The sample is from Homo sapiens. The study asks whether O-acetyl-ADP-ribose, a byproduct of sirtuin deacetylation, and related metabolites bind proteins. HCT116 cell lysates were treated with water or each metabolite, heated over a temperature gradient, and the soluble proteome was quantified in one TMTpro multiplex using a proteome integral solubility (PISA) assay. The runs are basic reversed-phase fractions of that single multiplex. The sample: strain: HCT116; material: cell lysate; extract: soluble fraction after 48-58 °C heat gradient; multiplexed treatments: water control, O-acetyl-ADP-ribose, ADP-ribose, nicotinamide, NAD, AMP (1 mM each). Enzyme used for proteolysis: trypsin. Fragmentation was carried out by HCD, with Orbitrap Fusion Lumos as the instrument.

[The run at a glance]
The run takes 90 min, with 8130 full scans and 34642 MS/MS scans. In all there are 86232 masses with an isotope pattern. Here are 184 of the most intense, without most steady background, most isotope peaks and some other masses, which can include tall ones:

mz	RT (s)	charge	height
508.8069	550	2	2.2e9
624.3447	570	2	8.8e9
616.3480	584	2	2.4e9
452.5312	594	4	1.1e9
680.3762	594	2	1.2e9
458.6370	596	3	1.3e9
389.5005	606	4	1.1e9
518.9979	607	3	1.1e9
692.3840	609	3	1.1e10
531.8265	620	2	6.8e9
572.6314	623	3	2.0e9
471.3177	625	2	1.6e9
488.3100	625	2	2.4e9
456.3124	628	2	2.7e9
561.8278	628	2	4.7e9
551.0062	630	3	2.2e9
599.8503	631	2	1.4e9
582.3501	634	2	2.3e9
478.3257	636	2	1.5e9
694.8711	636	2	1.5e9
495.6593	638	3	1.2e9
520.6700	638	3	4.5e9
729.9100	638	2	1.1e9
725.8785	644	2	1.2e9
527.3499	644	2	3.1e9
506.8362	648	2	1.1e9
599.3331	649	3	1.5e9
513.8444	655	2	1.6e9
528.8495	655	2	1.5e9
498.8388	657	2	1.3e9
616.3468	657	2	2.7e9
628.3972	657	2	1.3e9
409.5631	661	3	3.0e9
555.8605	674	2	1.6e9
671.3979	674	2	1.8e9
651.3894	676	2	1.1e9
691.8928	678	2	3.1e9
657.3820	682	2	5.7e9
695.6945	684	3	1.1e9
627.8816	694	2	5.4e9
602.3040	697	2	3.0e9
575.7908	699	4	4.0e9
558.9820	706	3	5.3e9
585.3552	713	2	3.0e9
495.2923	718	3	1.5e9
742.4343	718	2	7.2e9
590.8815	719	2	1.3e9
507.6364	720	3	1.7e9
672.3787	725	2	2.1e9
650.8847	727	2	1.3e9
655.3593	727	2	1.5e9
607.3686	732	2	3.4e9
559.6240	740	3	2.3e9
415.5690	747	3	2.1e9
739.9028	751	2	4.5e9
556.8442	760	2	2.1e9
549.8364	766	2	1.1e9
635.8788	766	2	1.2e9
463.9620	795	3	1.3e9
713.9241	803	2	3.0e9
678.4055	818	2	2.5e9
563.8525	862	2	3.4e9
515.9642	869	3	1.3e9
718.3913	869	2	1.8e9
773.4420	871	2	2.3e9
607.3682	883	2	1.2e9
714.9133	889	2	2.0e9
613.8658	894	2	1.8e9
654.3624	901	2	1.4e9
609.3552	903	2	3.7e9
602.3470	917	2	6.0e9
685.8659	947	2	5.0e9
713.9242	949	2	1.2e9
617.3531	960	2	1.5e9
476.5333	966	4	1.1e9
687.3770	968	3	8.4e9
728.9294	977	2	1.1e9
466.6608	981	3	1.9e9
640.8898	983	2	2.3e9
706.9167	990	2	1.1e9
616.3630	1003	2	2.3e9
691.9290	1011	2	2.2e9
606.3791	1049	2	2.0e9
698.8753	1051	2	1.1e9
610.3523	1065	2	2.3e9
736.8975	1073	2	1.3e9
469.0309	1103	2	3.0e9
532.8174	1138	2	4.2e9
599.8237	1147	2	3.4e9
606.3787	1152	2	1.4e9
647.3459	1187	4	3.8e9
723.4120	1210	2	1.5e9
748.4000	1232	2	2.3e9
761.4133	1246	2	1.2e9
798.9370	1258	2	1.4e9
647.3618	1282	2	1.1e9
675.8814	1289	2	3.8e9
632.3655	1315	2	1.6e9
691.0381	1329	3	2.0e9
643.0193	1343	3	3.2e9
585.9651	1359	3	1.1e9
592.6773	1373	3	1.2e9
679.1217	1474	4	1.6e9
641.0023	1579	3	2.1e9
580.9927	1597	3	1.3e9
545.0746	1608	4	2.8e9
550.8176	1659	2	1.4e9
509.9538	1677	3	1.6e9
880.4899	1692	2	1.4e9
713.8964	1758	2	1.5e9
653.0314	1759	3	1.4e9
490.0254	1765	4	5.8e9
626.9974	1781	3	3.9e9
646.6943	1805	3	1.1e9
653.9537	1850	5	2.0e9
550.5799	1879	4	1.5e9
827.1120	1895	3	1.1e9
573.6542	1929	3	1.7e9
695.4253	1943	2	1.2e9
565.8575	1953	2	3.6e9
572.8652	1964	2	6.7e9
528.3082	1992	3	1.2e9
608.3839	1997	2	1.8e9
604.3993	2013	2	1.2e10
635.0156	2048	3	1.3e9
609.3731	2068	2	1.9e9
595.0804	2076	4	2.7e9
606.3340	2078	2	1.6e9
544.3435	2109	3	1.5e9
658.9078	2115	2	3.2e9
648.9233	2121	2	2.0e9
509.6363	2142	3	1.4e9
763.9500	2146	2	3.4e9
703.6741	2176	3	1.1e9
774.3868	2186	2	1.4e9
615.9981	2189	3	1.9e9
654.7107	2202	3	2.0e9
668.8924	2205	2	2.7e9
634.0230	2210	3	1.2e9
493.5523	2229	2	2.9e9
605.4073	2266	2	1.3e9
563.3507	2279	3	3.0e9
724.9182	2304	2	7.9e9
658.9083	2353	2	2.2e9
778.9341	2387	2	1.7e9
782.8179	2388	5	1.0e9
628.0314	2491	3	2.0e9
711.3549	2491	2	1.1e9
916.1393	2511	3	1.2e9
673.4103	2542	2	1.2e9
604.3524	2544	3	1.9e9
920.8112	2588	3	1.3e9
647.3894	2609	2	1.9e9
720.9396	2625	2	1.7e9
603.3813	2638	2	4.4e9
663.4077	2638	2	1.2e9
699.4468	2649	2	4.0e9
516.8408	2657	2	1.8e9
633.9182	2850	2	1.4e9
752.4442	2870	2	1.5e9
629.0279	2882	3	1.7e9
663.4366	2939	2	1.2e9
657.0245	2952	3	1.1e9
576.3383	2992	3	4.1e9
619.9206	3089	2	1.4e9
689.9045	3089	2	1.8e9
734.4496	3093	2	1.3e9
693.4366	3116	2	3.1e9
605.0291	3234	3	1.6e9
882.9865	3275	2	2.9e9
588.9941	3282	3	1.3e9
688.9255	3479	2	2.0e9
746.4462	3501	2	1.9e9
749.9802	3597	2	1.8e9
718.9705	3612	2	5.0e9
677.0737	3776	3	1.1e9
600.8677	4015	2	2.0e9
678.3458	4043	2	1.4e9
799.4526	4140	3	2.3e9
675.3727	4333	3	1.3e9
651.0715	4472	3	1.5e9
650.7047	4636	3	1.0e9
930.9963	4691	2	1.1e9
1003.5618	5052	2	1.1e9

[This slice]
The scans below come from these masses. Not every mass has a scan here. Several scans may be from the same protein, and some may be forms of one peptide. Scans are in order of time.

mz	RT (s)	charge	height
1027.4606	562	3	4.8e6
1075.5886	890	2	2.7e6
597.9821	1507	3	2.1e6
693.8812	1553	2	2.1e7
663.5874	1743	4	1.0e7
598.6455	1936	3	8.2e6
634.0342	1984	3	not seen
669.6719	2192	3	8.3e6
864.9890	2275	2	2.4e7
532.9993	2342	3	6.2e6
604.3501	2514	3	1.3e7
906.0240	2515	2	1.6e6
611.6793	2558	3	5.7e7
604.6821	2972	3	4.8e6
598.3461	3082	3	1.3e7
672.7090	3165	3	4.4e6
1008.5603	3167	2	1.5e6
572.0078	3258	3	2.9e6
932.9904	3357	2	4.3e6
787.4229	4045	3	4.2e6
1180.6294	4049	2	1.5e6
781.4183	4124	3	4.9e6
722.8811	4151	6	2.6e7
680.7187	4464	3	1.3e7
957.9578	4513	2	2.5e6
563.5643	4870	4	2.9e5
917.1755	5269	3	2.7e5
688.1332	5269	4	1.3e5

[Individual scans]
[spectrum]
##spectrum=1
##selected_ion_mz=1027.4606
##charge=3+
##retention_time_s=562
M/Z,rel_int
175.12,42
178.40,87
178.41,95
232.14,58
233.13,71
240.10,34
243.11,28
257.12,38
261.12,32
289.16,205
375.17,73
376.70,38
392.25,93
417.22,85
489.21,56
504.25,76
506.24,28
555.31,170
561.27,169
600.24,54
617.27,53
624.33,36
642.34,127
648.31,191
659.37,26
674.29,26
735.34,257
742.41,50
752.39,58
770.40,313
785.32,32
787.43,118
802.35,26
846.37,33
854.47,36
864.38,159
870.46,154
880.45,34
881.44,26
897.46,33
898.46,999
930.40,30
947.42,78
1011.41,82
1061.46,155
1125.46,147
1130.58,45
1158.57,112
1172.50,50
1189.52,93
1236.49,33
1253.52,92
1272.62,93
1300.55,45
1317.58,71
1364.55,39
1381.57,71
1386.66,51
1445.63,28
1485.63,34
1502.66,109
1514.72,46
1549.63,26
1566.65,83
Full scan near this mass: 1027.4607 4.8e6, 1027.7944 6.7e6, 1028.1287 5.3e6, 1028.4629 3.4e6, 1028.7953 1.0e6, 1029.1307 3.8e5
Rank 1: [TMTpro]-SYSQQPYNNQGQQQNM[Oxidation]ESSGSQGGR
Confidence in the match: 0.99
From: TATA-binding protein-associated factor 2N (TAF15, Q92804)
Peak annotations: 175.12 [y1 +R], 232.14 [y2 +G], 289.16 [y3 +G], 417.22 [y4 +Q], 504.25 [y5 +S], 561.27 [y6 +G], 648.31 [y7 +S], 735.34 [y8 +S], 864.38 [y9 +E], 1011.41 [y10 +M[Oxidation]], 1125.46 [y11 +N], 1253.52 [y12 +Q], 1381.57 [y13 +Q], 1566.65 [y15 +GQ], 392.25 [b1 +[TMTpro]-S], 555.31 [b2 +Y], 642.34 [b3 +S], 770.40 [b4 +Q], 898.46 [b5 +Q], 1158.57 [b7 +PY], 1272.62 [b8 +N], 1386.66 [b9 +N], 1514.72 [b10 +Q], 846.37 [y9-H2O], 947.42 [y10-CH4SO], 1061.46 [y11-CH4SO], 1189.52 [y12-CH4SO], 1236.49 [y12-NH3], 1317.58 [y13-CH4SO], 1364.55 [y13-NH3], 1445.63 [y14-CH4SO], 1502.66 [y15-CH4SO], 1549.63 [y15-NH3], 624.33 [b3-H2O], 752.39 [b4-H2O], 880.45 [b5-H2O], 881.44 [b5-NH3], 742.41 [a4], 870.46 [a5], 1130.58 [a7], 233.13 [internal-PY-CO], 243.11 [internal-NQ], 257.12 [internal-QQ], 261.12 [internal-PY], 375.17 [internal-PYN], 489.21 [internal-PYNN], 617.27 [internal-PYNNQ], 674.29 [internal-PYNNQG]

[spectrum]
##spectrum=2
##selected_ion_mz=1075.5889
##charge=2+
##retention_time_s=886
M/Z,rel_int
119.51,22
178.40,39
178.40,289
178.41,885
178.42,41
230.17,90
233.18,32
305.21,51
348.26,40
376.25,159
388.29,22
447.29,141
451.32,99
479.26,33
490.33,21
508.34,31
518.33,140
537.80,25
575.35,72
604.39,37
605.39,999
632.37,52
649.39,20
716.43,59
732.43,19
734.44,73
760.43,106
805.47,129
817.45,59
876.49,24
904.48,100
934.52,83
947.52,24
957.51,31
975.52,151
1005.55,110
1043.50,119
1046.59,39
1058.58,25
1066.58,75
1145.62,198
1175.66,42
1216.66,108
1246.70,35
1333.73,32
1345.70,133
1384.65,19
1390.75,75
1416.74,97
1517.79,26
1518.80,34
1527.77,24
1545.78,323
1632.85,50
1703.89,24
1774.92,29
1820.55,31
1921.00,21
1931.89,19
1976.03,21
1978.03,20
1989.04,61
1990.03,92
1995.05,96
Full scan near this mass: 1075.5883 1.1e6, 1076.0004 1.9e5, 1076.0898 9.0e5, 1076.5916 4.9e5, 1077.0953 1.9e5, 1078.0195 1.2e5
Rank 1: [TMTpro]-AAAGGQGSAVAAEAEPGK[TMTpro]
Confidence in the match: 0.99
From: Egl nine homolog 1 (EGLN1, Q9GZT9)
Peak annotations: 451.32 [y1 +K[TMTpro]], 508.34 [y2 +G], 605.39 [y3 +P], 734.44 [y4 +E], 805.47 [y5 +A], 934.52 [y6 +E], 1005.55 [y7 +A], 1175.66 [y9 +VA], 1246.70 [y10 +A], 1333.73 [y11 +S], 1390.75 [y12 +G], 1518.80 [y13 +Q], 1632.85 [y15 +GG], 1703.89 [y16 +A], 1774.92 [y17 +A], 376.25 [b1 +[TMTpro]-A], 447.29 [b2 +A], 518.33 [b3 +A], 575.35 [b4 +G], 632.37 [b5 +G], 760.43 [b6 +Q], 817.45 [b7 +G], 904.48 [b8 +S], 975.52 [b9 +A], 1145.62 [b11 +VA], 1216.66 [b12 +A], 1345.70 [b13 +E], 1416.74 [b14 +A], 1545.78 [b15 +E], 716.43 [y4-H2O], 1058.58 [y8-H2O], 957.51 [b9-H2O], 1527.77 [b15-H2O], 348.26 [a1], 490.33 [a3], 732.43 [a6], 876.49 [a8], 947.52 [a9], 1517.79 [a15], 1066.58 [parent-H2O++], 305.21 [tag ion]

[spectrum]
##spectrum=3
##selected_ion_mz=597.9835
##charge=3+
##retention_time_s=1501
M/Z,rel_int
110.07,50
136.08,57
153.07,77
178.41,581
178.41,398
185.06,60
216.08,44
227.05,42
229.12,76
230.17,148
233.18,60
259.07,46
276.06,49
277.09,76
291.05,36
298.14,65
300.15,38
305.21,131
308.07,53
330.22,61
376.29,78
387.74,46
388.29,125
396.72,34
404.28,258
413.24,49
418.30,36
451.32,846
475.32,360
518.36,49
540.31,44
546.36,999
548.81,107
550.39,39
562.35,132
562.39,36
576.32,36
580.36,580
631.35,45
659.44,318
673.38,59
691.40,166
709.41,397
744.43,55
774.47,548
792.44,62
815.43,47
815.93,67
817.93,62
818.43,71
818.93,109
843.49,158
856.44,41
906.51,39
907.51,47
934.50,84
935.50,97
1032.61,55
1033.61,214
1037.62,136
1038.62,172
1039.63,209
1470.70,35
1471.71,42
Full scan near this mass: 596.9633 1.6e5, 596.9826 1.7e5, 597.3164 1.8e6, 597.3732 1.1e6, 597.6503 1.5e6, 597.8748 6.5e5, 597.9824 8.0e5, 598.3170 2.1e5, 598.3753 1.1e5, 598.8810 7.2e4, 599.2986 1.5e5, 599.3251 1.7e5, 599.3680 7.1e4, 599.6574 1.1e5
Rank 1: [TMTpro]-VAALDC[Carbamidomethyl]M[Oxidation]EEK[TMTpro] as its M+2 isotope
Confidence in the match: 0.99
From: Sulfhydryl oxidase 2 (QSOX2, Q6ZRP7)
Peak annotations: 451.32 [y1 +K[TMTpro]], 580.36 [y2 +E], 709.41 [y3 +E], 856.44 [y4 +M[Oxidation]], 404.28 [b1 +[TMTpro]-V], 475.32 [b2 +A], 546.36 [b3 +A], 659.44 [b4 +L], 774.47 [b5 +D], 934.50 [b6 +C[Carbamidomethyl]], 562.35 [y2-H2O], 691.40 [y3-H2O], 792.44 [y4-CH4SO], 376.29 [a1], 518.36 [a3], 906.51 [a6], 229.12 [internal-LD], 259.07 [internal-M[Oxidation]E-H2O], 276.06 [internal-DC[Carbamidomethyl]], 277.09 [internal-M[Oxidation]E], 300.15 [internal-ALD], 308.07 [internal-C[Carbamidomethyl]M[Oxidation]], 305.21 [tag ion], 907.51 [a6 13C], 935.50 [b6 13C]

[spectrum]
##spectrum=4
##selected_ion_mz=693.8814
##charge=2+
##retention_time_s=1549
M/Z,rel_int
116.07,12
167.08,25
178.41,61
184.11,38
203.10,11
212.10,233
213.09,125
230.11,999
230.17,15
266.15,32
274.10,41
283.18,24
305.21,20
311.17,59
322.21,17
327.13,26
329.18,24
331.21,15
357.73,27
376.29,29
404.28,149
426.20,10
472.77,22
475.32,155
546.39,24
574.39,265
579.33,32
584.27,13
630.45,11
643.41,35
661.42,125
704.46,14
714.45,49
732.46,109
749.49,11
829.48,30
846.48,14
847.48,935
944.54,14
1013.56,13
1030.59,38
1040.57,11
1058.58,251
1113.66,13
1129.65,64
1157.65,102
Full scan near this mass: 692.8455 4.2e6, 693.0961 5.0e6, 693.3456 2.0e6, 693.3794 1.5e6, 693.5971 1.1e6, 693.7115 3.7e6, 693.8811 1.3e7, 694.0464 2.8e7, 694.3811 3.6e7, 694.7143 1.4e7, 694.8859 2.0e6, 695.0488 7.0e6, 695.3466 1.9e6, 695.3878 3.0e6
Rank 1: [TMTpro]-VAVSADPNVPN
Confidence in the match: 0.99
From: Rho GDP-dissociation inhibitor 1 (ARHGDIA, P52565)
Peak annotations: 230.11 [y2 +PN], 329.18 [y3 +V], 404.28 [b1 +[TMTpro]-V], 475.32 [b2 +A], 574.39 [b3 +V], 661.42 [b4 +S], 732.46 [b5 +A], 847.48 [b6 +D], 944.54 [b7 +P], 1058.58 [b8 +N], 1157.65 [b9 +V], 212.10 [y2-H2O], 213.09 [y2-NH3], 311.17 [y3-H2O], 426.20 [y4-NH3], 643.41 [b4-H2O], 714.45 [b5-H2O], 829.48 [b6-H2O], 1040.57 [b8-H2O], 376.29 [a1], 546.39 [a3], 704.46 [a5], 1030.59 [a8], 1129.65 [a9], 274.10 [internal-SAD], 327.13 [internal-DPN], 305.21 [tag ion]

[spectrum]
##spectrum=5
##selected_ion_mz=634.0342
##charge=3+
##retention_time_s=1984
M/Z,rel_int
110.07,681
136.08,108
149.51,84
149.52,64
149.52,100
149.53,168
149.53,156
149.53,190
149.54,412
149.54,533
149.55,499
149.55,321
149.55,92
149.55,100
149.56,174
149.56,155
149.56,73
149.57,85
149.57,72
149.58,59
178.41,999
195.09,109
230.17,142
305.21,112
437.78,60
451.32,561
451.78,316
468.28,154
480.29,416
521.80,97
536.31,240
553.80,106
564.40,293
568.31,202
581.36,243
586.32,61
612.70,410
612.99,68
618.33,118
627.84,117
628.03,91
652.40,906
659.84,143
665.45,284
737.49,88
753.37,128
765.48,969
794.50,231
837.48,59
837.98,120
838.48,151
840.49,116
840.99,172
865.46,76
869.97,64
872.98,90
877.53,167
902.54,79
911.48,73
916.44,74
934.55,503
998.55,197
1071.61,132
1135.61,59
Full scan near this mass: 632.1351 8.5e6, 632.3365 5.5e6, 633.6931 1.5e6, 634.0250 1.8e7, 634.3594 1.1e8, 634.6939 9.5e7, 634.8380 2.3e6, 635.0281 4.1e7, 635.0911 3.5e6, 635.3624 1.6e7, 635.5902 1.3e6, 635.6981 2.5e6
Rank 1: [TMTpro]-YLAIHGM[Oxidation]ETLK[TMTpro]
Confidence in the match: 0.99
From: Zinc finger protein 346 (ZNF346, Q9UL40)
Peak annotations: 451.32 [y1 +K[TMTpro]], 564.40 [y2 +L], 665.45 [y3 +T], 794.50 [y4 +E], 998.55 [y6 +GM[Oxidation]], 1135.61 [y7 +H], 568.31 [y7++], 468.28 [b1 +[TMTpro]-Y], 581.36 [b2 +L], 652.40 [b3 +A], 765.48 [b4 +I], 902.54 [b5 +H], 451.78 [b5++], 480.29 [b6++ +G], 553.80 [b7++ +M[Oxidation]], 618.33 [b8++ +E], 877.53 [y5-CH4SO], 934.55 [y6-CH4SO], 1071.61 [y7-CH4SO], 536.31 [y7-CH4SO++], 659.84 [b9-H2O++], 737.49 [a4], 612.70 [parent-CH4SO+++], 628.03 [parent-H2O+++], 195.09 [internal-HG], 110.07 [H immonium], 136.08 [Y immonium], 305.21 [tag ion]

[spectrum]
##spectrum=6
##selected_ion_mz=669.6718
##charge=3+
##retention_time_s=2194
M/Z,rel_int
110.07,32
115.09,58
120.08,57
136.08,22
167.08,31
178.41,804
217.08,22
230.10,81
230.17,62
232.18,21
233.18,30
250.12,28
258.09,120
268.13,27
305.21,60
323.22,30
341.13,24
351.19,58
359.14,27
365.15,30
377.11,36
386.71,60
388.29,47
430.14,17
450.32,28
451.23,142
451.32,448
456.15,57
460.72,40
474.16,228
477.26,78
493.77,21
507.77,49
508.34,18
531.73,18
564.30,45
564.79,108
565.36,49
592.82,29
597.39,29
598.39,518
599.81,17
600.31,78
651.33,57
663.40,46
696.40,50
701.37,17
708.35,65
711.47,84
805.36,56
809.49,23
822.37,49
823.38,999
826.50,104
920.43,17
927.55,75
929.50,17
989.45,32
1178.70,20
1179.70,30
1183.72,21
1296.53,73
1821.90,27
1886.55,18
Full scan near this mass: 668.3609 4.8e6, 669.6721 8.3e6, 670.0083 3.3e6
Rank 1: [TMTpro]-GDSSGDPC[Carbamidomethyl]TDLFK[TMTpro]
Confidence in the match: 0.99
From: TP53-regulated inhibitor of apoptosis 1 (TRIAP1, O43715)
Peak annotations: 451.32 [y1 +K[TMTpro]], 598.39 [y2 +F], 711.47 [y3 +L], 826.50 [y4 +D], 927.55 [y5 +T], 592.82 [y7++ +PC[Carbamidomethyl]], 477.26 [b2 +[TMTpro]-GD], 564.30 [b3 +S], 651.33 [b4 +S], 708.35 [b5 +G], 823.38 [b6 +D], 920.43 [b7 +P], 1296.53 [b10 +C[Carbamidomethyl]TD], 805.36 [b6-H2O], 217.08 [internal-TD], 230.10 [internal-PC[Carbamidomethyl]-CO], 258.09 [internal-PC[Carbamidomethyl]], 341.13 [internal-PC[Carbamidomethyl]T-H2O], 359.14 [internal-PC[Carbamidomethyl]T], 377.11 [internal-C[Carbamidomethyl]TD], 430.14 [internal-GDPC[Carbamidomethyl]], 474.16 [internal-DPC[Carbamidomethyl]T], 120.08 [F immonium], 305.21 [tag ion]

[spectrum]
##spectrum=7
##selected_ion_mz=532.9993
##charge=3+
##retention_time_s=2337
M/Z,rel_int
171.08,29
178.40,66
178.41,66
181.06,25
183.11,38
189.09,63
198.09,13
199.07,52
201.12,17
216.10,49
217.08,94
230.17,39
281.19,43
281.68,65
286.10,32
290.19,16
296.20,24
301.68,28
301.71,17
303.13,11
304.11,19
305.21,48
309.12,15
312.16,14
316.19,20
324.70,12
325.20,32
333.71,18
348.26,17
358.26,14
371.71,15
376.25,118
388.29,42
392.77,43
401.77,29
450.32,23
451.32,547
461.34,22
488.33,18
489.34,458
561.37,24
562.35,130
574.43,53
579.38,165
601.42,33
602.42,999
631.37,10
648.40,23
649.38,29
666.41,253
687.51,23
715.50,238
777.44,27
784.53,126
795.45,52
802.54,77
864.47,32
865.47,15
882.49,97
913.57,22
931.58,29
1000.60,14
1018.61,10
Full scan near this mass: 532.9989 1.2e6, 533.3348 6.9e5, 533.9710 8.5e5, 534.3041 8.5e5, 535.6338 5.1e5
Rank 1: [TMTpro]-ALLISESQK[TMTpro]
Confidence in the match: 0.99
From: Zinc finger protein 346 (ZNF346, Q9UL40)
Peak annotations: 451.32 [y1 +K[TMTpro]], 579.38 [y2 +Q], 290.19 [y2++], 666.41 [y3 +S], 333.71 [y3++], 795.45 [y4 +E], 882.49 [y5 +S], 376.25 [b1 +[TMTpro]-A], 489.34 [b2 +L], 602.42 [b3 +L], 715.50 [b4 +I], 802.54 [b5 +S], 931.58 [b6 +E], 1018.61 [b7 +S], 561.37 [y2-H2O], 562.35 [y2-NH3], 281.68 [y2-NH3++], 648.40 [y3-H2O], 649.38 [y3-NH3], 324.70 [y3-H2O++], 325.20 [y3-NH3++], 777.44 [y4-H2O], 864.47 [y5-H2O], 865.47 [y5-NH3], 784.53 [b5-H2O], 913.57 [b6-H2O], 1000.60 [b7-H2O], 348.26 [a1], 461.34 [a2], 574.43 [a3], 687.51 [a4], 183.11 [internal-IS-H2O], 189.09 [internal-SE-CO], 198.09 [internal-SQ-H2O], 199.07 [internal-SE-H2O], 201.12 [internal-IS], 216.10 [internal-SQ], 217.08 [internal-SE], 286.10 [internal-SES-H2O], 304.11 [internal-SES], 305.21 [tag ion]

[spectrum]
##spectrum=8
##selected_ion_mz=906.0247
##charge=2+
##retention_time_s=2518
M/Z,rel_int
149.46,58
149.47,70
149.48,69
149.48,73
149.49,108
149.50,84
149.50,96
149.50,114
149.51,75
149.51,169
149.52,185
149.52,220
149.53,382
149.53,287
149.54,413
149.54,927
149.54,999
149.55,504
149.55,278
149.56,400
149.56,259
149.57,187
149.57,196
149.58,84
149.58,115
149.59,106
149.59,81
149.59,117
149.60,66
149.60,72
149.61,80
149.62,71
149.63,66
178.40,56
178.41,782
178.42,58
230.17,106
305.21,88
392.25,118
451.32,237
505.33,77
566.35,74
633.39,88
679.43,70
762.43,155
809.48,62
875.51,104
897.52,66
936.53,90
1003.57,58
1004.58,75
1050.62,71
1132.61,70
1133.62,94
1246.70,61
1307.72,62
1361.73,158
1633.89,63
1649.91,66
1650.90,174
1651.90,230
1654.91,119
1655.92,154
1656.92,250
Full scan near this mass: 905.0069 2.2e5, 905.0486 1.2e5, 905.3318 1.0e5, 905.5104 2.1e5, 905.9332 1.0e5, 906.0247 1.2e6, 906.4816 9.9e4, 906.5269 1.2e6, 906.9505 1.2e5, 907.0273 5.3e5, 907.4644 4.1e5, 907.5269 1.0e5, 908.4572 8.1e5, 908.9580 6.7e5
Rank 1: [TMTpro]-SIQEIQELDK[TMTpro]
Confidence in the match: 0.90
From: Rho GDP-dissociation inhibitor 1 (ARHGDIA, P52565)
Peak annotations: 451.32 [y1 +K[TMTpro]], 566.35 [y2 +D], 679.43 [y3 +L], 936.53 [y5 +QE], 392.25 [b1 +[TMTpro]-S], 505.33 [b2 +I], 633.39 [b3 +Q], 762.43 [b4 +E], 875.51 [b5 +I], 1003.57 [b6 +Q], 1132.61 [b7 +E], 305.21 [tag ion], 1133.62 [b7 13C]

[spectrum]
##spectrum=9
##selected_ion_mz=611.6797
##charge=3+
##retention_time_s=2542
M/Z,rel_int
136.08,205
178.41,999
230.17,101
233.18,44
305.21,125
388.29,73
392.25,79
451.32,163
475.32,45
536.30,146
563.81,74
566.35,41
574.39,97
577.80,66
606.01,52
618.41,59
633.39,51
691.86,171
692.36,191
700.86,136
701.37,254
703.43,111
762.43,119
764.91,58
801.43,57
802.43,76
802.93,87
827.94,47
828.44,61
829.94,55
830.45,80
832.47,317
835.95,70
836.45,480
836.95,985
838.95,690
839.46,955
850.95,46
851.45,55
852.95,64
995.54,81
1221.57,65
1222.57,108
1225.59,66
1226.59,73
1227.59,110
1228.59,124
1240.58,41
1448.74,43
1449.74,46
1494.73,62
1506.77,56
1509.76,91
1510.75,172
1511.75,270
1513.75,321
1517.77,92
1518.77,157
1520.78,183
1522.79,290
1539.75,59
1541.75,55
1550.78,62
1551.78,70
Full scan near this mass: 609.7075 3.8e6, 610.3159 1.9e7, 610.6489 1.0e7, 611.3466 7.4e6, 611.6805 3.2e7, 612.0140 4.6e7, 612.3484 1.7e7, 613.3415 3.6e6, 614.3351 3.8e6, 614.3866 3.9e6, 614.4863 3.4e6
Rank 1: [TMTpro]-SIQEIQELDK[TMTpro] with a sodium ion in place of a proton (+21.982 Da) (unlocalised)
Confidence in the match: 0.40
From: Rho GDP-dissociation inhibitor 1 (ARHGDIA, P52565), if the peptide is right
Peak annotations: 451.32 [y1 +K[TMTpro]], 566.35 [y2 +D], 536.30 [y6++], 392.25 [b1 +[TMTpro]-S], 633.39 [b3 +IQ], 762.43 [b4 +E], 606.01 [parent-NH3+++], 305.21 [tag ion]

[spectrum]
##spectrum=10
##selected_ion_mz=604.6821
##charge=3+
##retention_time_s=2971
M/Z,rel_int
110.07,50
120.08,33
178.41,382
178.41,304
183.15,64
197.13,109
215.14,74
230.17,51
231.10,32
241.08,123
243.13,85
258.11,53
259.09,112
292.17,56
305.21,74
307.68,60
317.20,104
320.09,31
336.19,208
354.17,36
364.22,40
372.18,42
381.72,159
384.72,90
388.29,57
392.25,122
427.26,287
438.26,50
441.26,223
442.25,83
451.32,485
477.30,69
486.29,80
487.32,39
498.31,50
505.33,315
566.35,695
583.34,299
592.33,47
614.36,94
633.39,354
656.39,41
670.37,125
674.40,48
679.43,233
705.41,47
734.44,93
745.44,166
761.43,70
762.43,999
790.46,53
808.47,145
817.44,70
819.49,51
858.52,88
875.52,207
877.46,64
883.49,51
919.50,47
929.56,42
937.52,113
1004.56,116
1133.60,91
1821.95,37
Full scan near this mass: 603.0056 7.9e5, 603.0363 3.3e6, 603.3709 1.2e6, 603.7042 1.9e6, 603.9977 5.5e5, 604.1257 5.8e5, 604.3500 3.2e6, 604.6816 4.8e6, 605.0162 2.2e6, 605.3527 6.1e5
Compared with scan 8, this peptide measures about 0.99 Da heavier. Recurring here: that scan's b1, b2, b3, b4, b5, y1, y2 and y3. Shifted by that mass: scan 8's b6 to 1004.56, b7 to 1133.60, y5 to 937.52.
Rank 1: [TMTpro]-SIQEIQ[Deamidated]ELDK[TMTpro]
Confidence in the match: 0.99
From: Rho GDP-dissociation inhibitor 1 (ARHGDIA, P52565)
Peak annotations: 451.32 [y1 +K[TMTpro]], 566.35 [y2 +D], 679.43 [y3 +L], 808.47 [y4 +E], 937.52 [y5 +Q[Deamidated]], 392.25 [b1 +[TMTpro]-S], 505.33 [b2 +I], 633.39 [b3 +Q], 762.43 [b4 +E], 875.52 [b5 +I], 1004.56 [b6 +Q[Deamidated]], 1133.60 [b7 +E], 790.46 [y4-H2O], 919.50 [y5-H2O], 487.32 [b2-H2O], 734.44 [a4], 215.14 [internal-EI-CO], 231.10 [internal-Q[Deamidated]E-CO], 241.08 [internal-Q[Deamidated]E-H2O], 243.13 [internal-EI], 258.11 [internal-QE], 259.09 [internal-Q[Deamidated]E], 354.17 [internal-EIQ[Deamidated]-H2O], 372.18 [internal-EIQ[Deamidated]], 305.21 [tag ion]

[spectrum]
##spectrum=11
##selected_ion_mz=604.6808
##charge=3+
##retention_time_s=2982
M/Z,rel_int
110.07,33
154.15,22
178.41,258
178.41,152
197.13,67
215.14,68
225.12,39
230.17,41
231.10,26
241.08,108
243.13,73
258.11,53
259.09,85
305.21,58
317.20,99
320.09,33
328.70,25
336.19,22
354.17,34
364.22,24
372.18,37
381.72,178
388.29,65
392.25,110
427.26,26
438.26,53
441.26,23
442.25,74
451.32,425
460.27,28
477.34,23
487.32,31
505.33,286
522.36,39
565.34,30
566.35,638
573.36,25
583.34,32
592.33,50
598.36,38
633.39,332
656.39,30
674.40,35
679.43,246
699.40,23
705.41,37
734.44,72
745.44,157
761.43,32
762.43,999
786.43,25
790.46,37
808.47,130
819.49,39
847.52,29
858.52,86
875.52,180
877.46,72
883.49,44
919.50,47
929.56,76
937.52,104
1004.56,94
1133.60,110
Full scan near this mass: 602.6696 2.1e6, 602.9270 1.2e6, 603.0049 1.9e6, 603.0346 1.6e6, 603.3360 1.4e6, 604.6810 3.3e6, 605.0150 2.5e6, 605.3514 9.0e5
Same precursor as scan 10 and at about the same time. Shared peaks include that scan's b5, b6, b7, y1, y2, y3, y4 and y5.
Rank 1: [TMTpro]-SIQEIQ[Deamidated]ELDK[TMTpro]
Confidence in the match: 0.99
From: Rho GDP-dissociation inhibitor 1 (ARHGDIA, P52565)
Peak annotations: 451.32 [y1 +K[TMTpro]], 566.35 [y2 +D], 679.43 [y3 +L], 808.47 [y4 +E], 937.52 [y5 +Q[Deamidated]], 392.25 [b1 +[TMTpro]-S], 505.33 [b2 +I], 633.39 [b3 +Q], 762.43 [b4 +E], 875.52 [b5 +I], 1004.56 [b6 +Q[Deamidated]], 1133.60 [b7 +E], 790.46 [y4-H2O], 919.50 [y5-H2O], 487.32 [b2-H2O], 477.34 [a2], 734.44 [a4], 847.52 [a5], 215.14 [internal-EI-CO], 225.12 [internal-EI-H2O], 231.10 [internal-Q[Deamidated]E-CO], 241.08 [internal-Q[Deamidated]E-H2O], 243.13 [internal-EI], 258.11 [internal-QE], 259.09 [internal-Q[Deamidated]E], 354.17 [internal-EIQ[Deamidated]-H2O], 372.18 [internal-EIQ[Deamidated]], 305.21 [tag ion]

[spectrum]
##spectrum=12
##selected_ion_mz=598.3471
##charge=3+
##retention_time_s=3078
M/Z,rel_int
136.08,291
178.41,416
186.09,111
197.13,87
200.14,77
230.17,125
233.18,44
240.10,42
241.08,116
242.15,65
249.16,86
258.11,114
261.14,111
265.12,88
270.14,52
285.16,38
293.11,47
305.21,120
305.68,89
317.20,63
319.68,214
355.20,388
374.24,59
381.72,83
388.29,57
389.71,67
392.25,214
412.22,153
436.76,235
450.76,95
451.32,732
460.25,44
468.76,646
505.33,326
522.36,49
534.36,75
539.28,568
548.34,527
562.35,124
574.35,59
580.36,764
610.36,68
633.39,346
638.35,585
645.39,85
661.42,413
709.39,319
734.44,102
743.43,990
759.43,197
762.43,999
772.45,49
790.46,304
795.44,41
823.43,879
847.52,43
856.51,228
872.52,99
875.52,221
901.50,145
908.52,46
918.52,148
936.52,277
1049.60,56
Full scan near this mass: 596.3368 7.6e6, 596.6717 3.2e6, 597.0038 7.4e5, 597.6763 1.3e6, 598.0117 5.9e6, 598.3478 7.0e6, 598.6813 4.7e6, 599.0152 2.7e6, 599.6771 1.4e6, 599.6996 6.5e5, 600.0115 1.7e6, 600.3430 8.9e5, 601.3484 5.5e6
Relative to scan 8, the neutral mass is about 18.02 Da lighter. Recurring here: scan 8's b1, b2, b3, b4, b5 and y1. Moved by the same mass: that scan's y2 to 548.34, y3 to 661.42, y5 to 918.52.
Rank 1: [TMTpro]-SIQEIQELD[Dehydrated]K[TMTpro]
Confidence in the match: 0.90
From: Rho GDP-dissociation inhibitor 1 (ARHGDIA, P52565)
Peak annotations: 451.32 [y1 +K[TMTpro]], 548.34 [y2 +D[Dehydrated]], 661.42 [y3 +L], 790.46 [y4 +E], 918.52 [y5 +Q], 392.25 [b1 +[TMTpro]-S], 505.33 [b2 +I], 633.39 [b3 +Q], 762.43 [b4 +E], 875.52 [b5 +I], 772.45 [y4-H2O], 901.50 [y5-NH3], 450.76 [y5-H2O++], 734.44 [a4], 847.52 [a5], 305.21 [tag ion]

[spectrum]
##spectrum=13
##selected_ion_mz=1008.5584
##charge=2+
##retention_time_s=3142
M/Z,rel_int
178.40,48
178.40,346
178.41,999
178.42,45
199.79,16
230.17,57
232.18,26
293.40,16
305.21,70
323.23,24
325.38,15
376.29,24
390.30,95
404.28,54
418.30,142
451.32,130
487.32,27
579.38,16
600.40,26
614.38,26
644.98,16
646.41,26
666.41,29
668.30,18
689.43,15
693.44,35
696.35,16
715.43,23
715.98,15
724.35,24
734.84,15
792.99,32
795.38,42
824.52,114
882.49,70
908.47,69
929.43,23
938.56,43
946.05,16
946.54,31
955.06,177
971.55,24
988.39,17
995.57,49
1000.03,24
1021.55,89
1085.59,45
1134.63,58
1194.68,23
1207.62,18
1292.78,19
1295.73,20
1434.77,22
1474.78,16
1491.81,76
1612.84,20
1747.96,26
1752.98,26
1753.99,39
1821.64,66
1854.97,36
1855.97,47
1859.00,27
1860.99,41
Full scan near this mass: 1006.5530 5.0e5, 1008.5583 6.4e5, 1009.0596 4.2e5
Against scan 7, this peptide measures about 419.13 Da heavier. Shared peaks include that scan's y1, y2, y3 and y5. Moved by the same mass: scan 7's b1 to 795.38 (b4 here), b2 to 908.47 (b5 here), b3 to 1021.55 (b6 here), b4 to 1134.63 (b7 here).
Rank 1: [TMTpro]-VC[Carbamidomethyl]C[Carbamidomethyl]ALLISESQK[TMTpro]
Confidence in the match: 0.99
From: Zinc finger protein 346 (ZNF346, Q9UL40)
Peak annotations: 451.32 [y1 +K[TMTpro]], 579.38 [y2 +Q], 666.41 [y3 +S], 882.49 [y5 +SE], 995.57 [y6 +I], 1292.78 [y9 +ALL], 1612.84 [y11 +C[Carbamidomethyl]C[Carbamidomethyl]], 404.28 [b1 +[TMTpro]-V], 724.35 [b3 +C[Carbamidomethyl]C[Carbamidomethyl]], 795.38 [b4 +A], 908.47 [b5 +L], 1021.55 [b6 +L], 1134.63 [b7 +I], 376.29 [a1], 696.35 [a3], 305.21 [tag ion]

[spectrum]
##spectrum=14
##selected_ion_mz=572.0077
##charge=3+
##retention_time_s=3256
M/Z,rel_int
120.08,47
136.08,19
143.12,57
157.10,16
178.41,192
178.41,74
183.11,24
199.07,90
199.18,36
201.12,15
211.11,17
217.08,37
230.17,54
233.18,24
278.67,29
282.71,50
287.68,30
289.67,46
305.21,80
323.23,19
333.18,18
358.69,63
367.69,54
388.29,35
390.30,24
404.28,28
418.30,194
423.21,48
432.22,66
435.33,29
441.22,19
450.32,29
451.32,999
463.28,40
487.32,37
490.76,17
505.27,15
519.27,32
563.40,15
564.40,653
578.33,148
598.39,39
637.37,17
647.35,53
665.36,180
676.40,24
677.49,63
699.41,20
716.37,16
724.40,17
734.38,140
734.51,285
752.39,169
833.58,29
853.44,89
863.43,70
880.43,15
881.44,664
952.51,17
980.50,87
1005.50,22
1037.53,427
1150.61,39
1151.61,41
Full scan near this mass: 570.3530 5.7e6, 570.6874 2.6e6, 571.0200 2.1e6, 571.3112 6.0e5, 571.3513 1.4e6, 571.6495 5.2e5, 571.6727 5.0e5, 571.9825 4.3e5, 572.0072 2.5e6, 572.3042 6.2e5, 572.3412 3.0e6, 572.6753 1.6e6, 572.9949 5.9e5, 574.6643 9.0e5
Rank 1: [TMTpro]-LC[Carbamidomethyl]SSEVGLLK[TMTpro]
Confidence in the match: 0.99
From: Transmembrane protein 45A (TMEM45A, Q9NWC5)
Peak annotations: 451.32 [y1 +K[TMTpro]], 564.40 [y2 +L], 282.71 [y2++], 677.49 [y3 +L], 734.51 [y4 +G], 833.58 [y5 +V], 418.30 [b1 +[TMTpro]-L], 578.33 [b2 +C[Carbamidomethyl]], 665.36 [b3 +S], 752.39 [b4 +S], 881.44 [b5 +E], 980.50 [b6 +V], 1037.53 [b7 +G], 1150.61 [b8 +L], 647.35 [b3-H2O], 734.38 [b4-H2O], 863.43 [b5-H2O], 390.30 [a1], 637.37 [a3], 724.40 [a4], 853.44 [a5], 952.51 [a6], 157.10 [internal-VG], 199.07 [internal-SE-H2O], 217.08 [internal-SE], 305.21 [tag ion], 1151.61 [b8 13C]

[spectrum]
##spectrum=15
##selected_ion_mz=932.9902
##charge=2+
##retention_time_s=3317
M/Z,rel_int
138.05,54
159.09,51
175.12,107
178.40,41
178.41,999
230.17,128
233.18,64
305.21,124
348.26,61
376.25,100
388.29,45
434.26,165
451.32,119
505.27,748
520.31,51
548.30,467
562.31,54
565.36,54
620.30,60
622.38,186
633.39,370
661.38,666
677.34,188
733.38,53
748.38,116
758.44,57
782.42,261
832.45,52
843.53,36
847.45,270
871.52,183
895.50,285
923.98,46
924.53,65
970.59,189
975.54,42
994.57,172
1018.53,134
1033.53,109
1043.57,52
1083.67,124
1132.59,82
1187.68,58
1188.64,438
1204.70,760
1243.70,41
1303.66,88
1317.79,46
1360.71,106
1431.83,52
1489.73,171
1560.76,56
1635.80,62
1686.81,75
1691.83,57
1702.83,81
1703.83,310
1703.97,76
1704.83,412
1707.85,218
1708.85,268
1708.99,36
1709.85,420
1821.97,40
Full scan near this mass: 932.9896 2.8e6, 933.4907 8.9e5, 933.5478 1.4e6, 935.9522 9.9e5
Rank 1: [TMTpro]-AGEDAVWVLDSGSVR
Confidence in the match: 0.99
From: Sulfhydryl oxidase 2 (QSOX2, Q6ZRP7)
Peak annotations: 175.12 [y1 +R], 505.27 [y5], 620.30 [y6 +D], 733.38 [y7 +L], 832.45 [y8 +V], 1018.53 [y9 +W], 1188.64 [y11 +AV], 1303.66 [y12 +D], 1489.73 [y14 +GE], 376.25 [b1 +[TMTpro]-A], 562.31 [b3 +GE], 677.34 [b4 +D], 748.38 [b5 +A], 847.45 [b6 +V], 1033.53 [b7 +W], 1132.59 [b8 +V], 1360.71 [b10 +LD], 348.26 [a1], 923.98 [parent-H2O++], 159.09 [W immonium], 305.21 [tag ion]

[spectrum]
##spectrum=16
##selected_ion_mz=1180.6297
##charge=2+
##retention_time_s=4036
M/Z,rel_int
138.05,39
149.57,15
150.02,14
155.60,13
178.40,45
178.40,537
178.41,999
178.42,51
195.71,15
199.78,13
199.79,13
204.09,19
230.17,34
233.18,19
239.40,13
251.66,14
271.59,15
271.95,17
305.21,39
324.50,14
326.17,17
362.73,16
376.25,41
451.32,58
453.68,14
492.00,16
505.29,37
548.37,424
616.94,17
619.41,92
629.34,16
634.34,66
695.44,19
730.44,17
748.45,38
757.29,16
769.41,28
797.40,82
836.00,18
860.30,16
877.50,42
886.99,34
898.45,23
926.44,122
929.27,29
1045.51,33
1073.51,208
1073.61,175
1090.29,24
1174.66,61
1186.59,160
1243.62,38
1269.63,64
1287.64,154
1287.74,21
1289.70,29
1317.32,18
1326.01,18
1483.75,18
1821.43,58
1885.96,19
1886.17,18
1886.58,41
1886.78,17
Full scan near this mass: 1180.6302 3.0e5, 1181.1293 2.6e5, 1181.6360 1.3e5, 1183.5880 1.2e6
Rank 1: [TMTpro]-AEEYEFLTPVEEAPK[TMTpro]
Confidence in the match: 0.99
From: Rho GDP-dissociation inhibitor 1 (ARHGDIA, P52565)
Peak annotations: 451.32 [y1 +K[TMTpro]], 548.37 [y2 +P], 619.41 [y3 +A], 748.45 [y4 +E], 877.50 [y5 +E], 1073.61 [y7 +PV], 1174.66 [y8 +T], 1287.74 [y9 +L], 376.25 [b1 +[TMTpro]-A], 505.29 [b2 +E], 634.34 [b3 +E], 797.40 [b4 +Y], 926.44 [b5 +E], 1073.51 [b6 +F], 1186.59 [b7 +L], 1287.64 [b8 +T], 730.44 [y4-H2O], 1269.63 [b8-H2O], 769.41 [a4], 898.45 [a5], 1045.51 [a6], 326.17 [internal-PVE], 305.21 [tag ion]

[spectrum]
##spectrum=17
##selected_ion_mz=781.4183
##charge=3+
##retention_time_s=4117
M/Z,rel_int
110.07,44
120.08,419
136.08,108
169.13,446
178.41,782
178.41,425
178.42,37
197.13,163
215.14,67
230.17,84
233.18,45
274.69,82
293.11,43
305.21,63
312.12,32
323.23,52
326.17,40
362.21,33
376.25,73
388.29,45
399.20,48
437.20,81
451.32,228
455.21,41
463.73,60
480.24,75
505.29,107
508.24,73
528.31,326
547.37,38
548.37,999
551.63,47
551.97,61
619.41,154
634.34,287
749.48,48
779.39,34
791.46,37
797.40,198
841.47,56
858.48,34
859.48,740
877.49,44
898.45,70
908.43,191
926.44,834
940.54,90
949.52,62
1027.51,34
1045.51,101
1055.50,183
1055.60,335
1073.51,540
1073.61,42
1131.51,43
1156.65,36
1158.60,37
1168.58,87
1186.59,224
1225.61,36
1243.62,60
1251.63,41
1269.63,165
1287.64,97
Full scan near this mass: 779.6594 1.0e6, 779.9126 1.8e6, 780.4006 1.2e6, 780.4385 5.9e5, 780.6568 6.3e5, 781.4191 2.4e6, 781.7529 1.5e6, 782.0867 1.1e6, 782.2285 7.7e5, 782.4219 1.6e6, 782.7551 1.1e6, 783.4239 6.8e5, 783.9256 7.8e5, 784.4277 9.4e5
Rank 1: [TMTpro]-AEEYEFLTPVEE[Dehydrated]APK[TMTpro]
Confidence in the match: 0.45
Not ruled out: [TMTpro]-AEEYEFLTPVE[Dehydrated]EAPK[TMTpro] - 0.45
From: Rho GDP-dissociation inhibitor 1 (ARHGDIA, P52565)
Peak annotations (top candidate): 451.32 [y1 +K[TMTpro]], 548.37 [y2 +P], 274.69 [y2++], 619.41 [y3 +A], 859.48 [y5 +EE[Dehydrated]], 1055.60 [y7 +PV], 528.31 [y7++], 1156.65 [y8 +T], 376.25 [b1 +[TMTpro]-A], 505.29 [b2 +E], 634.34 [b3 +E], 797.40 [b4 +Y], 926.44 [b5 +E], 1073.51 [b6 +F], 1186.59 [b7 +L], 1287.64 [b8 +T], 841.47 [y5-H2O], 940.54 [y6-H2O], 779.39 [b4-H2O], 908.43 [b5-H2O], 1055.50 [b6-H2O], 1168.58 [b7-H2O], 1269.63 [b8-H2O], 898.45 [a5], 1045.51 [a6], 1158.60 [a7], 169.13 [internal-PV-CO], 197.13 [internal-PV], 215.14 [internal-LT], 293.11 [internal-EY], 312.12 [internal-EE[Dehydrated]A], 326.17 [internal-PVE], 362.21 [internal-FLT], 437.20 [internal-PVEE[Dehydrated]], 508.24 [internal-PVEE[Dehydrated]A], 120.08 [F immonium], 136.08 [Y immonium], 305.21 [tag ion]

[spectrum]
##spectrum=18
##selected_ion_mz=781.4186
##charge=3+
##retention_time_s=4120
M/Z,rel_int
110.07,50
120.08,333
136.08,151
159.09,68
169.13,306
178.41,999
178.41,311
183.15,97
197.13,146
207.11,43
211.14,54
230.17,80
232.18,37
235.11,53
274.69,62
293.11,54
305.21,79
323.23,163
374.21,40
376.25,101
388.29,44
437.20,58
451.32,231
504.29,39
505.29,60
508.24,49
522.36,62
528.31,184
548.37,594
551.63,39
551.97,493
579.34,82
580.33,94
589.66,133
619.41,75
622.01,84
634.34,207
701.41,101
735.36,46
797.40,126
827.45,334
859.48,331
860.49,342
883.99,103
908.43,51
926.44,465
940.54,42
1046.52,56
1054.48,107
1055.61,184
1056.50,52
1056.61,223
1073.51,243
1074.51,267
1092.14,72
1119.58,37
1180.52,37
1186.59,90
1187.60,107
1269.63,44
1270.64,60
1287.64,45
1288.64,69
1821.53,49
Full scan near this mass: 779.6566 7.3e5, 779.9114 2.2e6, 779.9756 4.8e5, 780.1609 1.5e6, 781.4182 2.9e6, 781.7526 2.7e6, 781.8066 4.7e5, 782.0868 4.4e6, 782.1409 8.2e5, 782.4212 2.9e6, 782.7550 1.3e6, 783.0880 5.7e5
Rank 1: [TMTpro]-AEEYEFLTPVE[Dehydrated]EAPK[TMTpro]
Confidence in the match: 0.45
Not ruled out: [TMTpro]-AEEYEFLTPVEE[Dehydrated]APK[TMTpro] - 0.45
From: Rho GDP-dissociation inhibitor 1 (ARHGDIA, P52565)
Peak annotations (top candidate): 451.32 [y1 +K[TMTpro]], 548.37 [y2 +P], 274.69 [y2++], 619.41 [y3 +A], 859.48 [y5 +E[Dehydrated]E], 1055.61 [y7 +PV], 528.31 [y7++], 376.25 [b1 +[TMTpro]-A], 505.29 [b2 +E], 634.34 [b3 +E], 797.40 [b4 +Y], 926.44 [b5 +E], 1073.51 [b6 +F], 1186.59 [b7 +L], 1287.64 [b8 +T], 940.54 [y6-H2O], 908.43 [b5-H2O], 1269.63 [b8-H2O], 437.20 [internal-PVE[Dehydrated]E], 508.24 [internal-PVE[Dehydrated]EA], 120.08 [F immonium], 136.08 [Y immonium], 305.21 [tag ion], 860.49 [y5 13C], 1056.61 [y7 13C], 1074.51 [b6 13C], 1187.60 [b7 13C], 1270.64 [b8-H2O 13C], 1288.64 [b8 13C]

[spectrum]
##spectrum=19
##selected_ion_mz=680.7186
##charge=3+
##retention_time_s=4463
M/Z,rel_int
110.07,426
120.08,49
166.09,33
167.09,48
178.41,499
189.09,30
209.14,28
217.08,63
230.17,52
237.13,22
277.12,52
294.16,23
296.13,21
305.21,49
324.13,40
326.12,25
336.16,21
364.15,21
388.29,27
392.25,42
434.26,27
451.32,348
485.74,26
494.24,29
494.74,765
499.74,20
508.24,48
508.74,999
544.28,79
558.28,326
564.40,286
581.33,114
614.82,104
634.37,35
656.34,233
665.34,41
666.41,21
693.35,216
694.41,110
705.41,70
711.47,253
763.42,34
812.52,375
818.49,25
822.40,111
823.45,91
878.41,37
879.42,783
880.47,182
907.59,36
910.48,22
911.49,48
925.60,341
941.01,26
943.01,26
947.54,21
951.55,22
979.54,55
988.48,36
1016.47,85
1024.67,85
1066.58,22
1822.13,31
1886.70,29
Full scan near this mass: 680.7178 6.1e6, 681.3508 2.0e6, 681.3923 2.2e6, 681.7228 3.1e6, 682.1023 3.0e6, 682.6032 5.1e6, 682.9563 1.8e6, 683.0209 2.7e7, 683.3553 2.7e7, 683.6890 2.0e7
Rank 1: [TMTpro]-SWDEGHVLTFLK[TMTpro]
Confidence in the match: 0.99
From: Sulfhydryl oxidase 2 (QSOX2, Q6ZRP7)
Peak annotations: 451.32 [y1 +K[TMTpro]], 564.40 [y2 +L], 711.47 [y3 +F], 812.52 [y4 +T], 925.60 [y5 +L], 1024.67 [y6 +V], 392.25 [b1 +[TMTpro]-S], 693.35 [b3 +WD], 822.40 [b4 +E], 879.42 [b5 +G], 1016.47 [b6 +H], 508.74 [b6++], 558.28 [b7++ +V], 614.82 [b8++ +L], 665.34 [b9++ +T], 907.59 [y5-H2O], 499.74 [b6-H2O++], 656.34 [b9-H2O++], 988.48 [a6], 209.14 [internal-HV-CO], 237.13 [internal-HV], 294.16 [internal-GHV], 324.13 [internal-EGH], 110.07 [H immonium], 120.08 [F immonium], 305.21 [tag ion]

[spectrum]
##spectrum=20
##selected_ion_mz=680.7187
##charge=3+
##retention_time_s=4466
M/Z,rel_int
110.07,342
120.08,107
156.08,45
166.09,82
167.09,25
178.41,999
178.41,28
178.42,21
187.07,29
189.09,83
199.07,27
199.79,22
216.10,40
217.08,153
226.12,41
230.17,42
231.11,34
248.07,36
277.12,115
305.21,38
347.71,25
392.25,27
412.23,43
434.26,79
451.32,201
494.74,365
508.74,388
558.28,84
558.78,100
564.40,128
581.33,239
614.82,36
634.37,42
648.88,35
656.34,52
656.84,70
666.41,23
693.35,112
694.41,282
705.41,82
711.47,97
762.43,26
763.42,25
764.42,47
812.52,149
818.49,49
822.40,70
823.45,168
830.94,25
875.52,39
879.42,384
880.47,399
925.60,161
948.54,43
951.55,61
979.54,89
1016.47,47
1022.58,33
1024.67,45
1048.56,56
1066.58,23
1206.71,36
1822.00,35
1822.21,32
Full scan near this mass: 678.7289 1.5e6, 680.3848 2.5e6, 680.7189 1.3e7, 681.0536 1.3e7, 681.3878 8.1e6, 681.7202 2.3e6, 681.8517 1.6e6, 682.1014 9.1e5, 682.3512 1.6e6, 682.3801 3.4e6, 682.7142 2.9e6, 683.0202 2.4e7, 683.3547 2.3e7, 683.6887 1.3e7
Same precursor as scan 19 and at about the same time. Recurring here: scan 19's b7++, b8++, y1, y2, y3, y4, y5 and y6.
Rank 1: [TMTpro]-SWDEGHVLTFLK[TMTpro]
Confidence in the match: 0.99
From: Sulfhydryl oxidase 2 (QSOX2, Q6ZRP7)
Peak annotations: 451.32 [y1 +K[TMTpro]], 564.40 [y2 +L], 711.47 [y3 +F], 812.52 [y4 +T], 925.60 [y5 +L], 1024.67 [y6 +V], 392.25 [b1 +[TMTpro]-S], 693.35 [b3 +WD], 822.40 [b4 +E], 879.42 [b5 +G], 1016.47 [b6 +H], 508.74 [b6++], 558.28 [b7++ +V], 614.82 [b8++ +L], 656.34 [b9-H2O++], 110.07 [H immonium], 120.08 [F immonium], 305.21 [tag ion], 558.78 [b7++ 13C], 656.84 [b9-H2O++ 13C]

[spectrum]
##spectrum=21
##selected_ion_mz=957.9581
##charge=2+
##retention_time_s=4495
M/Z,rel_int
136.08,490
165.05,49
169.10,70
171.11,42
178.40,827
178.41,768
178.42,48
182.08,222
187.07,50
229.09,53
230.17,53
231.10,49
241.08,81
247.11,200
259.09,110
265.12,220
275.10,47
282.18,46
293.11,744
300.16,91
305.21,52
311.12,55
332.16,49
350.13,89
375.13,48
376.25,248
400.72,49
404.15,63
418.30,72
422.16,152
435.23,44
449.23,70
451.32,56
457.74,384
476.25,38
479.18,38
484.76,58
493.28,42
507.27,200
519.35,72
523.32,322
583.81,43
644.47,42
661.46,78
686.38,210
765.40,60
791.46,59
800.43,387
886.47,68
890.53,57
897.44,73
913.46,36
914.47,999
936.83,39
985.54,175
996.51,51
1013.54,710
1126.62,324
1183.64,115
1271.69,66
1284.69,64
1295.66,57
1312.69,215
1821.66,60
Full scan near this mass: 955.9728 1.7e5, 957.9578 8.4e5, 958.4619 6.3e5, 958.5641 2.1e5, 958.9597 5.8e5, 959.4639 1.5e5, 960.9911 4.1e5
Rank 1: [TMTpro]-AFYNNVLGEYEEY
Confidence in the match: 0.99
From: Ornithine aminotransferase, mitochondrial (OAT, P04181)
Peak annotations: 182.08 [y1 +Y], 311.12 [y2 +E], 376.25 [b1 +[TMTpro]-A], 523.32 [b2 +F], 686.38 [b3 +Y], 800.43 [b4 +N], 914.47 [b5 +N], 1013.54 [b6 +V], 1126.62 [b7 +L], 1183.64 [b8 +G], 1312.69 [b9 +E], 293.11 [y2-H2O], 422.16 [y3-H2O], 897.44 [b5-NH3], 996.51 [b6-NH3], 1295.66 [b9-NH3], 886.47 [a5], 985.54 [a6], 1284.69 [a9], 171.11 [internal-LG], 187.07 [internal-GE], 229.09 [internal-NN], 231.10 [internal-EE-CO], 241.08 [internal-EE-H2O], 259.09 [internal-EE], 300.16 [internal-LGE], 350.13 [internal-GEY], 479.18 [internal-GEYE], 136.08 [Y immonium], 305.21 [tag ion]

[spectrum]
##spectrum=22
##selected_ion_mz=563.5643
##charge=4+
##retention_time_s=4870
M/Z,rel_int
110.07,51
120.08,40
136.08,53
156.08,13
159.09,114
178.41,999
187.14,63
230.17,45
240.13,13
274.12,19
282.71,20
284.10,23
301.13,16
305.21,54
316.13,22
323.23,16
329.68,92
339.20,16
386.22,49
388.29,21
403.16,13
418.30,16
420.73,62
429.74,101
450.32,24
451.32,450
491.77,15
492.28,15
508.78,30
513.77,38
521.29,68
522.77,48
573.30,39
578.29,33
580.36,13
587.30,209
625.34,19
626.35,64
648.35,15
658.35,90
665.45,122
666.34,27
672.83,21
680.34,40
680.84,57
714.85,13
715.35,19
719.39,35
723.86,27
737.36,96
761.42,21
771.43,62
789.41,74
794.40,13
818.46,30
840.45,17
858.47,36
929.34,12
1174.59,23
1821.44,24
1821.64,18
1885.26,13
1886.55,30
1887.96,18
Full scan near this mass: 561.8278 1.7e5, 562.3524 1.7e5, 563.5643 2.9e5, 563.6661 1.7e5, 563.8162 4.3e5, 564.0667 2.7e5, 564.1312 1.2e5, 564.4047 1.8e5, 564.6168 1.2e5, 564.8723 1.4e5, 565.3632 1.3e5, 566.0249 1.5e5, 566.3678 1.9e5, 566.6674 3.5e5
Rank 1: [TMTpro]-TDHLSWEWNLTIK[TMTpro]
Confidence in the match: 0.99
From: Rho GDP-dissociation inhibitor 1 (ARHGDIA, P52565)
Peak annotations: 451.32 [y1 +K[TMTpro]], 282.71 [y2++ +I], 665.45 [y3 +T], 521.29 [b2 +[TMTpro]-TD], 658.35 [b3 +H], 329.68 [b3++], 771.43 [b4 +L], 386.22 [b4++], 858.47 [b5 +S], 429.74 [b5++], 522.77 [b6++ +W], 587.30 [b7++ +E], 680.34 [b8++ +W], 737.36 [b9++ +N], 840.45 [b5-H2O], 420.73 [b5-H2O++], 513.77 [b6-H2O++], 578.29 [b7-H2O++], 274.12 [internal-SW], 301.13 [internal-WN], 316.13 [internal-WE], 403.16 [internal-SWE], 110.07 [H immonium], 159.09 [W immonium], 305.21 [tag ion], 680.84 [b8++ 13C]

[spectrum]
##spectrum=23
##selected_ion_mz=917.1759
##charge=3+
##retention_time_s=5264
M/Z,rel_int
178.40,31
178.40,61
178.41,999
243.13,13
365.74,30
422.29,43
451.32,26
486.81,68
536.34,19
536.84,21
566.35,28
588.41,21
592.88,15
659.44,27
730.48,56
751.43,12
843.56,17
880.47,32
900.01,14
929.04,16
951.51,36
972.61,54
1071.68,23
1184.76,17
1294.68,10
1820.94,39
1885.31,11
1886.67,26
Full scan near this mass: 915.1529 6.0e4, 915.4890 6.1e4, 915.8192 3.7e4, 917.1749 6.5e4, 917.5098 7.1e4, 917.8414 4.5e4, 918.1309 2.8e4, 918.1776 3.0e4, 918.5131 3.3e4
Rank 1: [TMTpro]-VAIAALEVLEEENLAENADK[TMTpro]
Confidence in the match: 0.99
From: Ornithine aminotransferase, mitochondrial (OAT, P04181)
Peak annotations: 451.32 [y1 +K[TMTpro]], 566.35 [y2 +D], 751.43 [y4 +NA], 880.47 [y5 +E], 951.51 [y6 +A], 588.41 [b3 +[TMTpro]-VAI], 659.44 [b4 +A], 730.48 [b5 +A], 843.56 [b6 +L], 972.61 [b7 +E], 1071.68 [b8 +V], 1184.76 [b9 +L]

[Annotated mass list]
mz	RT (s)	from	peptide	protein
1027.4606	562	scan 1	[TMTpro]-SYSQQPYNNQGQQQNM[Oxidation]ESSGSQGGR	TAF15
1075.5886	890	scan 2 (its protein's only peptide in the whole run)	[TMTpro]-AAAGGQGSAVAAEAEPGK[TMTpro]	EGLN1 (rests on one peptide)
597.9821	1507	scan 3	[TMTpro]-VAALDC[Carbamidomethyl]M[Oxidation]EEK[TMTpro] as its M+2 isotope	QSOX2
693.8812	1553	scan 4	[TMTpro]-VAVSADPNVPN	ARHGDIA
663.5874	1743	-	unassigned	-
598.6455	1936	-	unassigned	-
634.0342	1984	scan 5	[TMTpro]-YLAIHGM[Oxidation]ETLK[TMTpro]	ZNF346
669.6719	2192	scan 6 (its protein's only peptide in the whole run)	[TMTpro]-GDSSGDPC[Carbamidomethyl]TDLFK[TMTpro]	TRIAP1 (rests on one peptide)
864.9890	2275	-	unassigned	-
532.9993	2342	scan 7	[TMTpro]-ALLISESQK[TMTpro]	ZNF346
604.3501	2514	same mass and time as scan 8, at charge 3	[TMTpro]-SIQEIQELDK[TMTpro]	ARHGDIA
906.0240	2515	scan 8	[TMTpro]-SIQEIQELDK[TMTpro]	ARHGDIA
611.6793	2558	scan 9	[TMTpro]-SIQEIQELDK[TMTpro] with a sodium ion in place of a proton (+21.982 Da) (unlocalised) (only a guess)	ARHGDIA, if the peptide is right
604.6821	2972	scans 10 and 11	[TMTpro]-SIQEIQ[Deamidated]ELDK[TMTpro]	ARHGDIA
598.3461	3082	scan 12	[TMTpro]-SIQEIQELD[Dehydrated]K[TMTpro]	ARHGDIA
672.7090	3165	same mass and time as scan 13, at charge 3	[TMTpro]-VC[Carbamidomethyl]C[Carbamidomethyl]ALLISESQK[TMTpro]	ZNF346
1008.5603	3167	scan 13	[TMTpro]-VC[Carbamidomethyl]C[Carbamidomethyl]ALLISESQK[TMTpro]	ZNF346
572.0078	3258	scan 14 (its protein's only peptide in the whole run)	[TMTpro]-LC[Carbamidomethyl]SSEVGLLK[TMTpro]	TMEM45A (rests on one peptide)
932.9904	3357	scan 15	[TMTpro]-AGEDAVWVLDSGSVR	QSOX2
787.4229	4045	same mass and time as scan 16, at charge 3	[TMTpro]-AEEYEFLTPVEEAPK[TMTpro]	ARHGDIA
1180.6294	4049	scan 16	[TMTpro]-AEEYEFLTPVEEAPK[TMTpro]	ARHGDIA
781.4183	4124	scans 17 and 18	[TMTpro]-AEEYEFLTPVEE[Dehydrated]APK[TMTpro] (site uncertain)	ARHGDIA
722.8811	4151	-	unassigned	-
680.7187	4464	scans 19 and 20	[TMTpro]-SWDEGHVLTFLK[TMTpro]	QSOX2
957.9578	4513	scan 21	[TMTpro]-AFYNNVLGEYEEY	OAT
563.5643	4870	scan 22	[TMTpro]-TDHLSWEWNLTIK[TMTpro]	ARHGDIA
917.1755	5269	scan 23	[TMTpro]-VAIAALEVLEEENLAENADK[TMTpro]	OAT
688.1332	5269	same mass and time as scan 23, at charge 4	[TMTpro]-VAIAALEVLEEENLAENADK[TMTpro]	OAT

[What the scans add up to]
- Scans 3, 15, 19 and 20: 3 peptides of Sulfhydryl oxidase 2 (QSOX2, Q6ZRP7). These scans cover residues 58-72, 117-126 and 548-559 of its 698 residues.
- Scans 4, 8, 10, 11, 12, 16, 17, 18 and 22: 4 peptides of Rho GDP-dissociation inhibitor 1 (ARHGDIA, P52565). These scans cover residues 34-43, 59-69, 153-167 and 187-199 of its 204 residues. Scan 9 may belong here too.
- Scans 5, 7 and 13: 3 peptides of Zinc finger protein 346 (ZNF346, Q9UL40). These scans cover residues 77-88 and 104-114 of its 294 residues.
- Scans 21 and 23: 2 peptides of Ornithine aminotransferase, mitochondrial (OAT, P04181). These scans cover residues 114-126 and 332-351 of its 439 residues.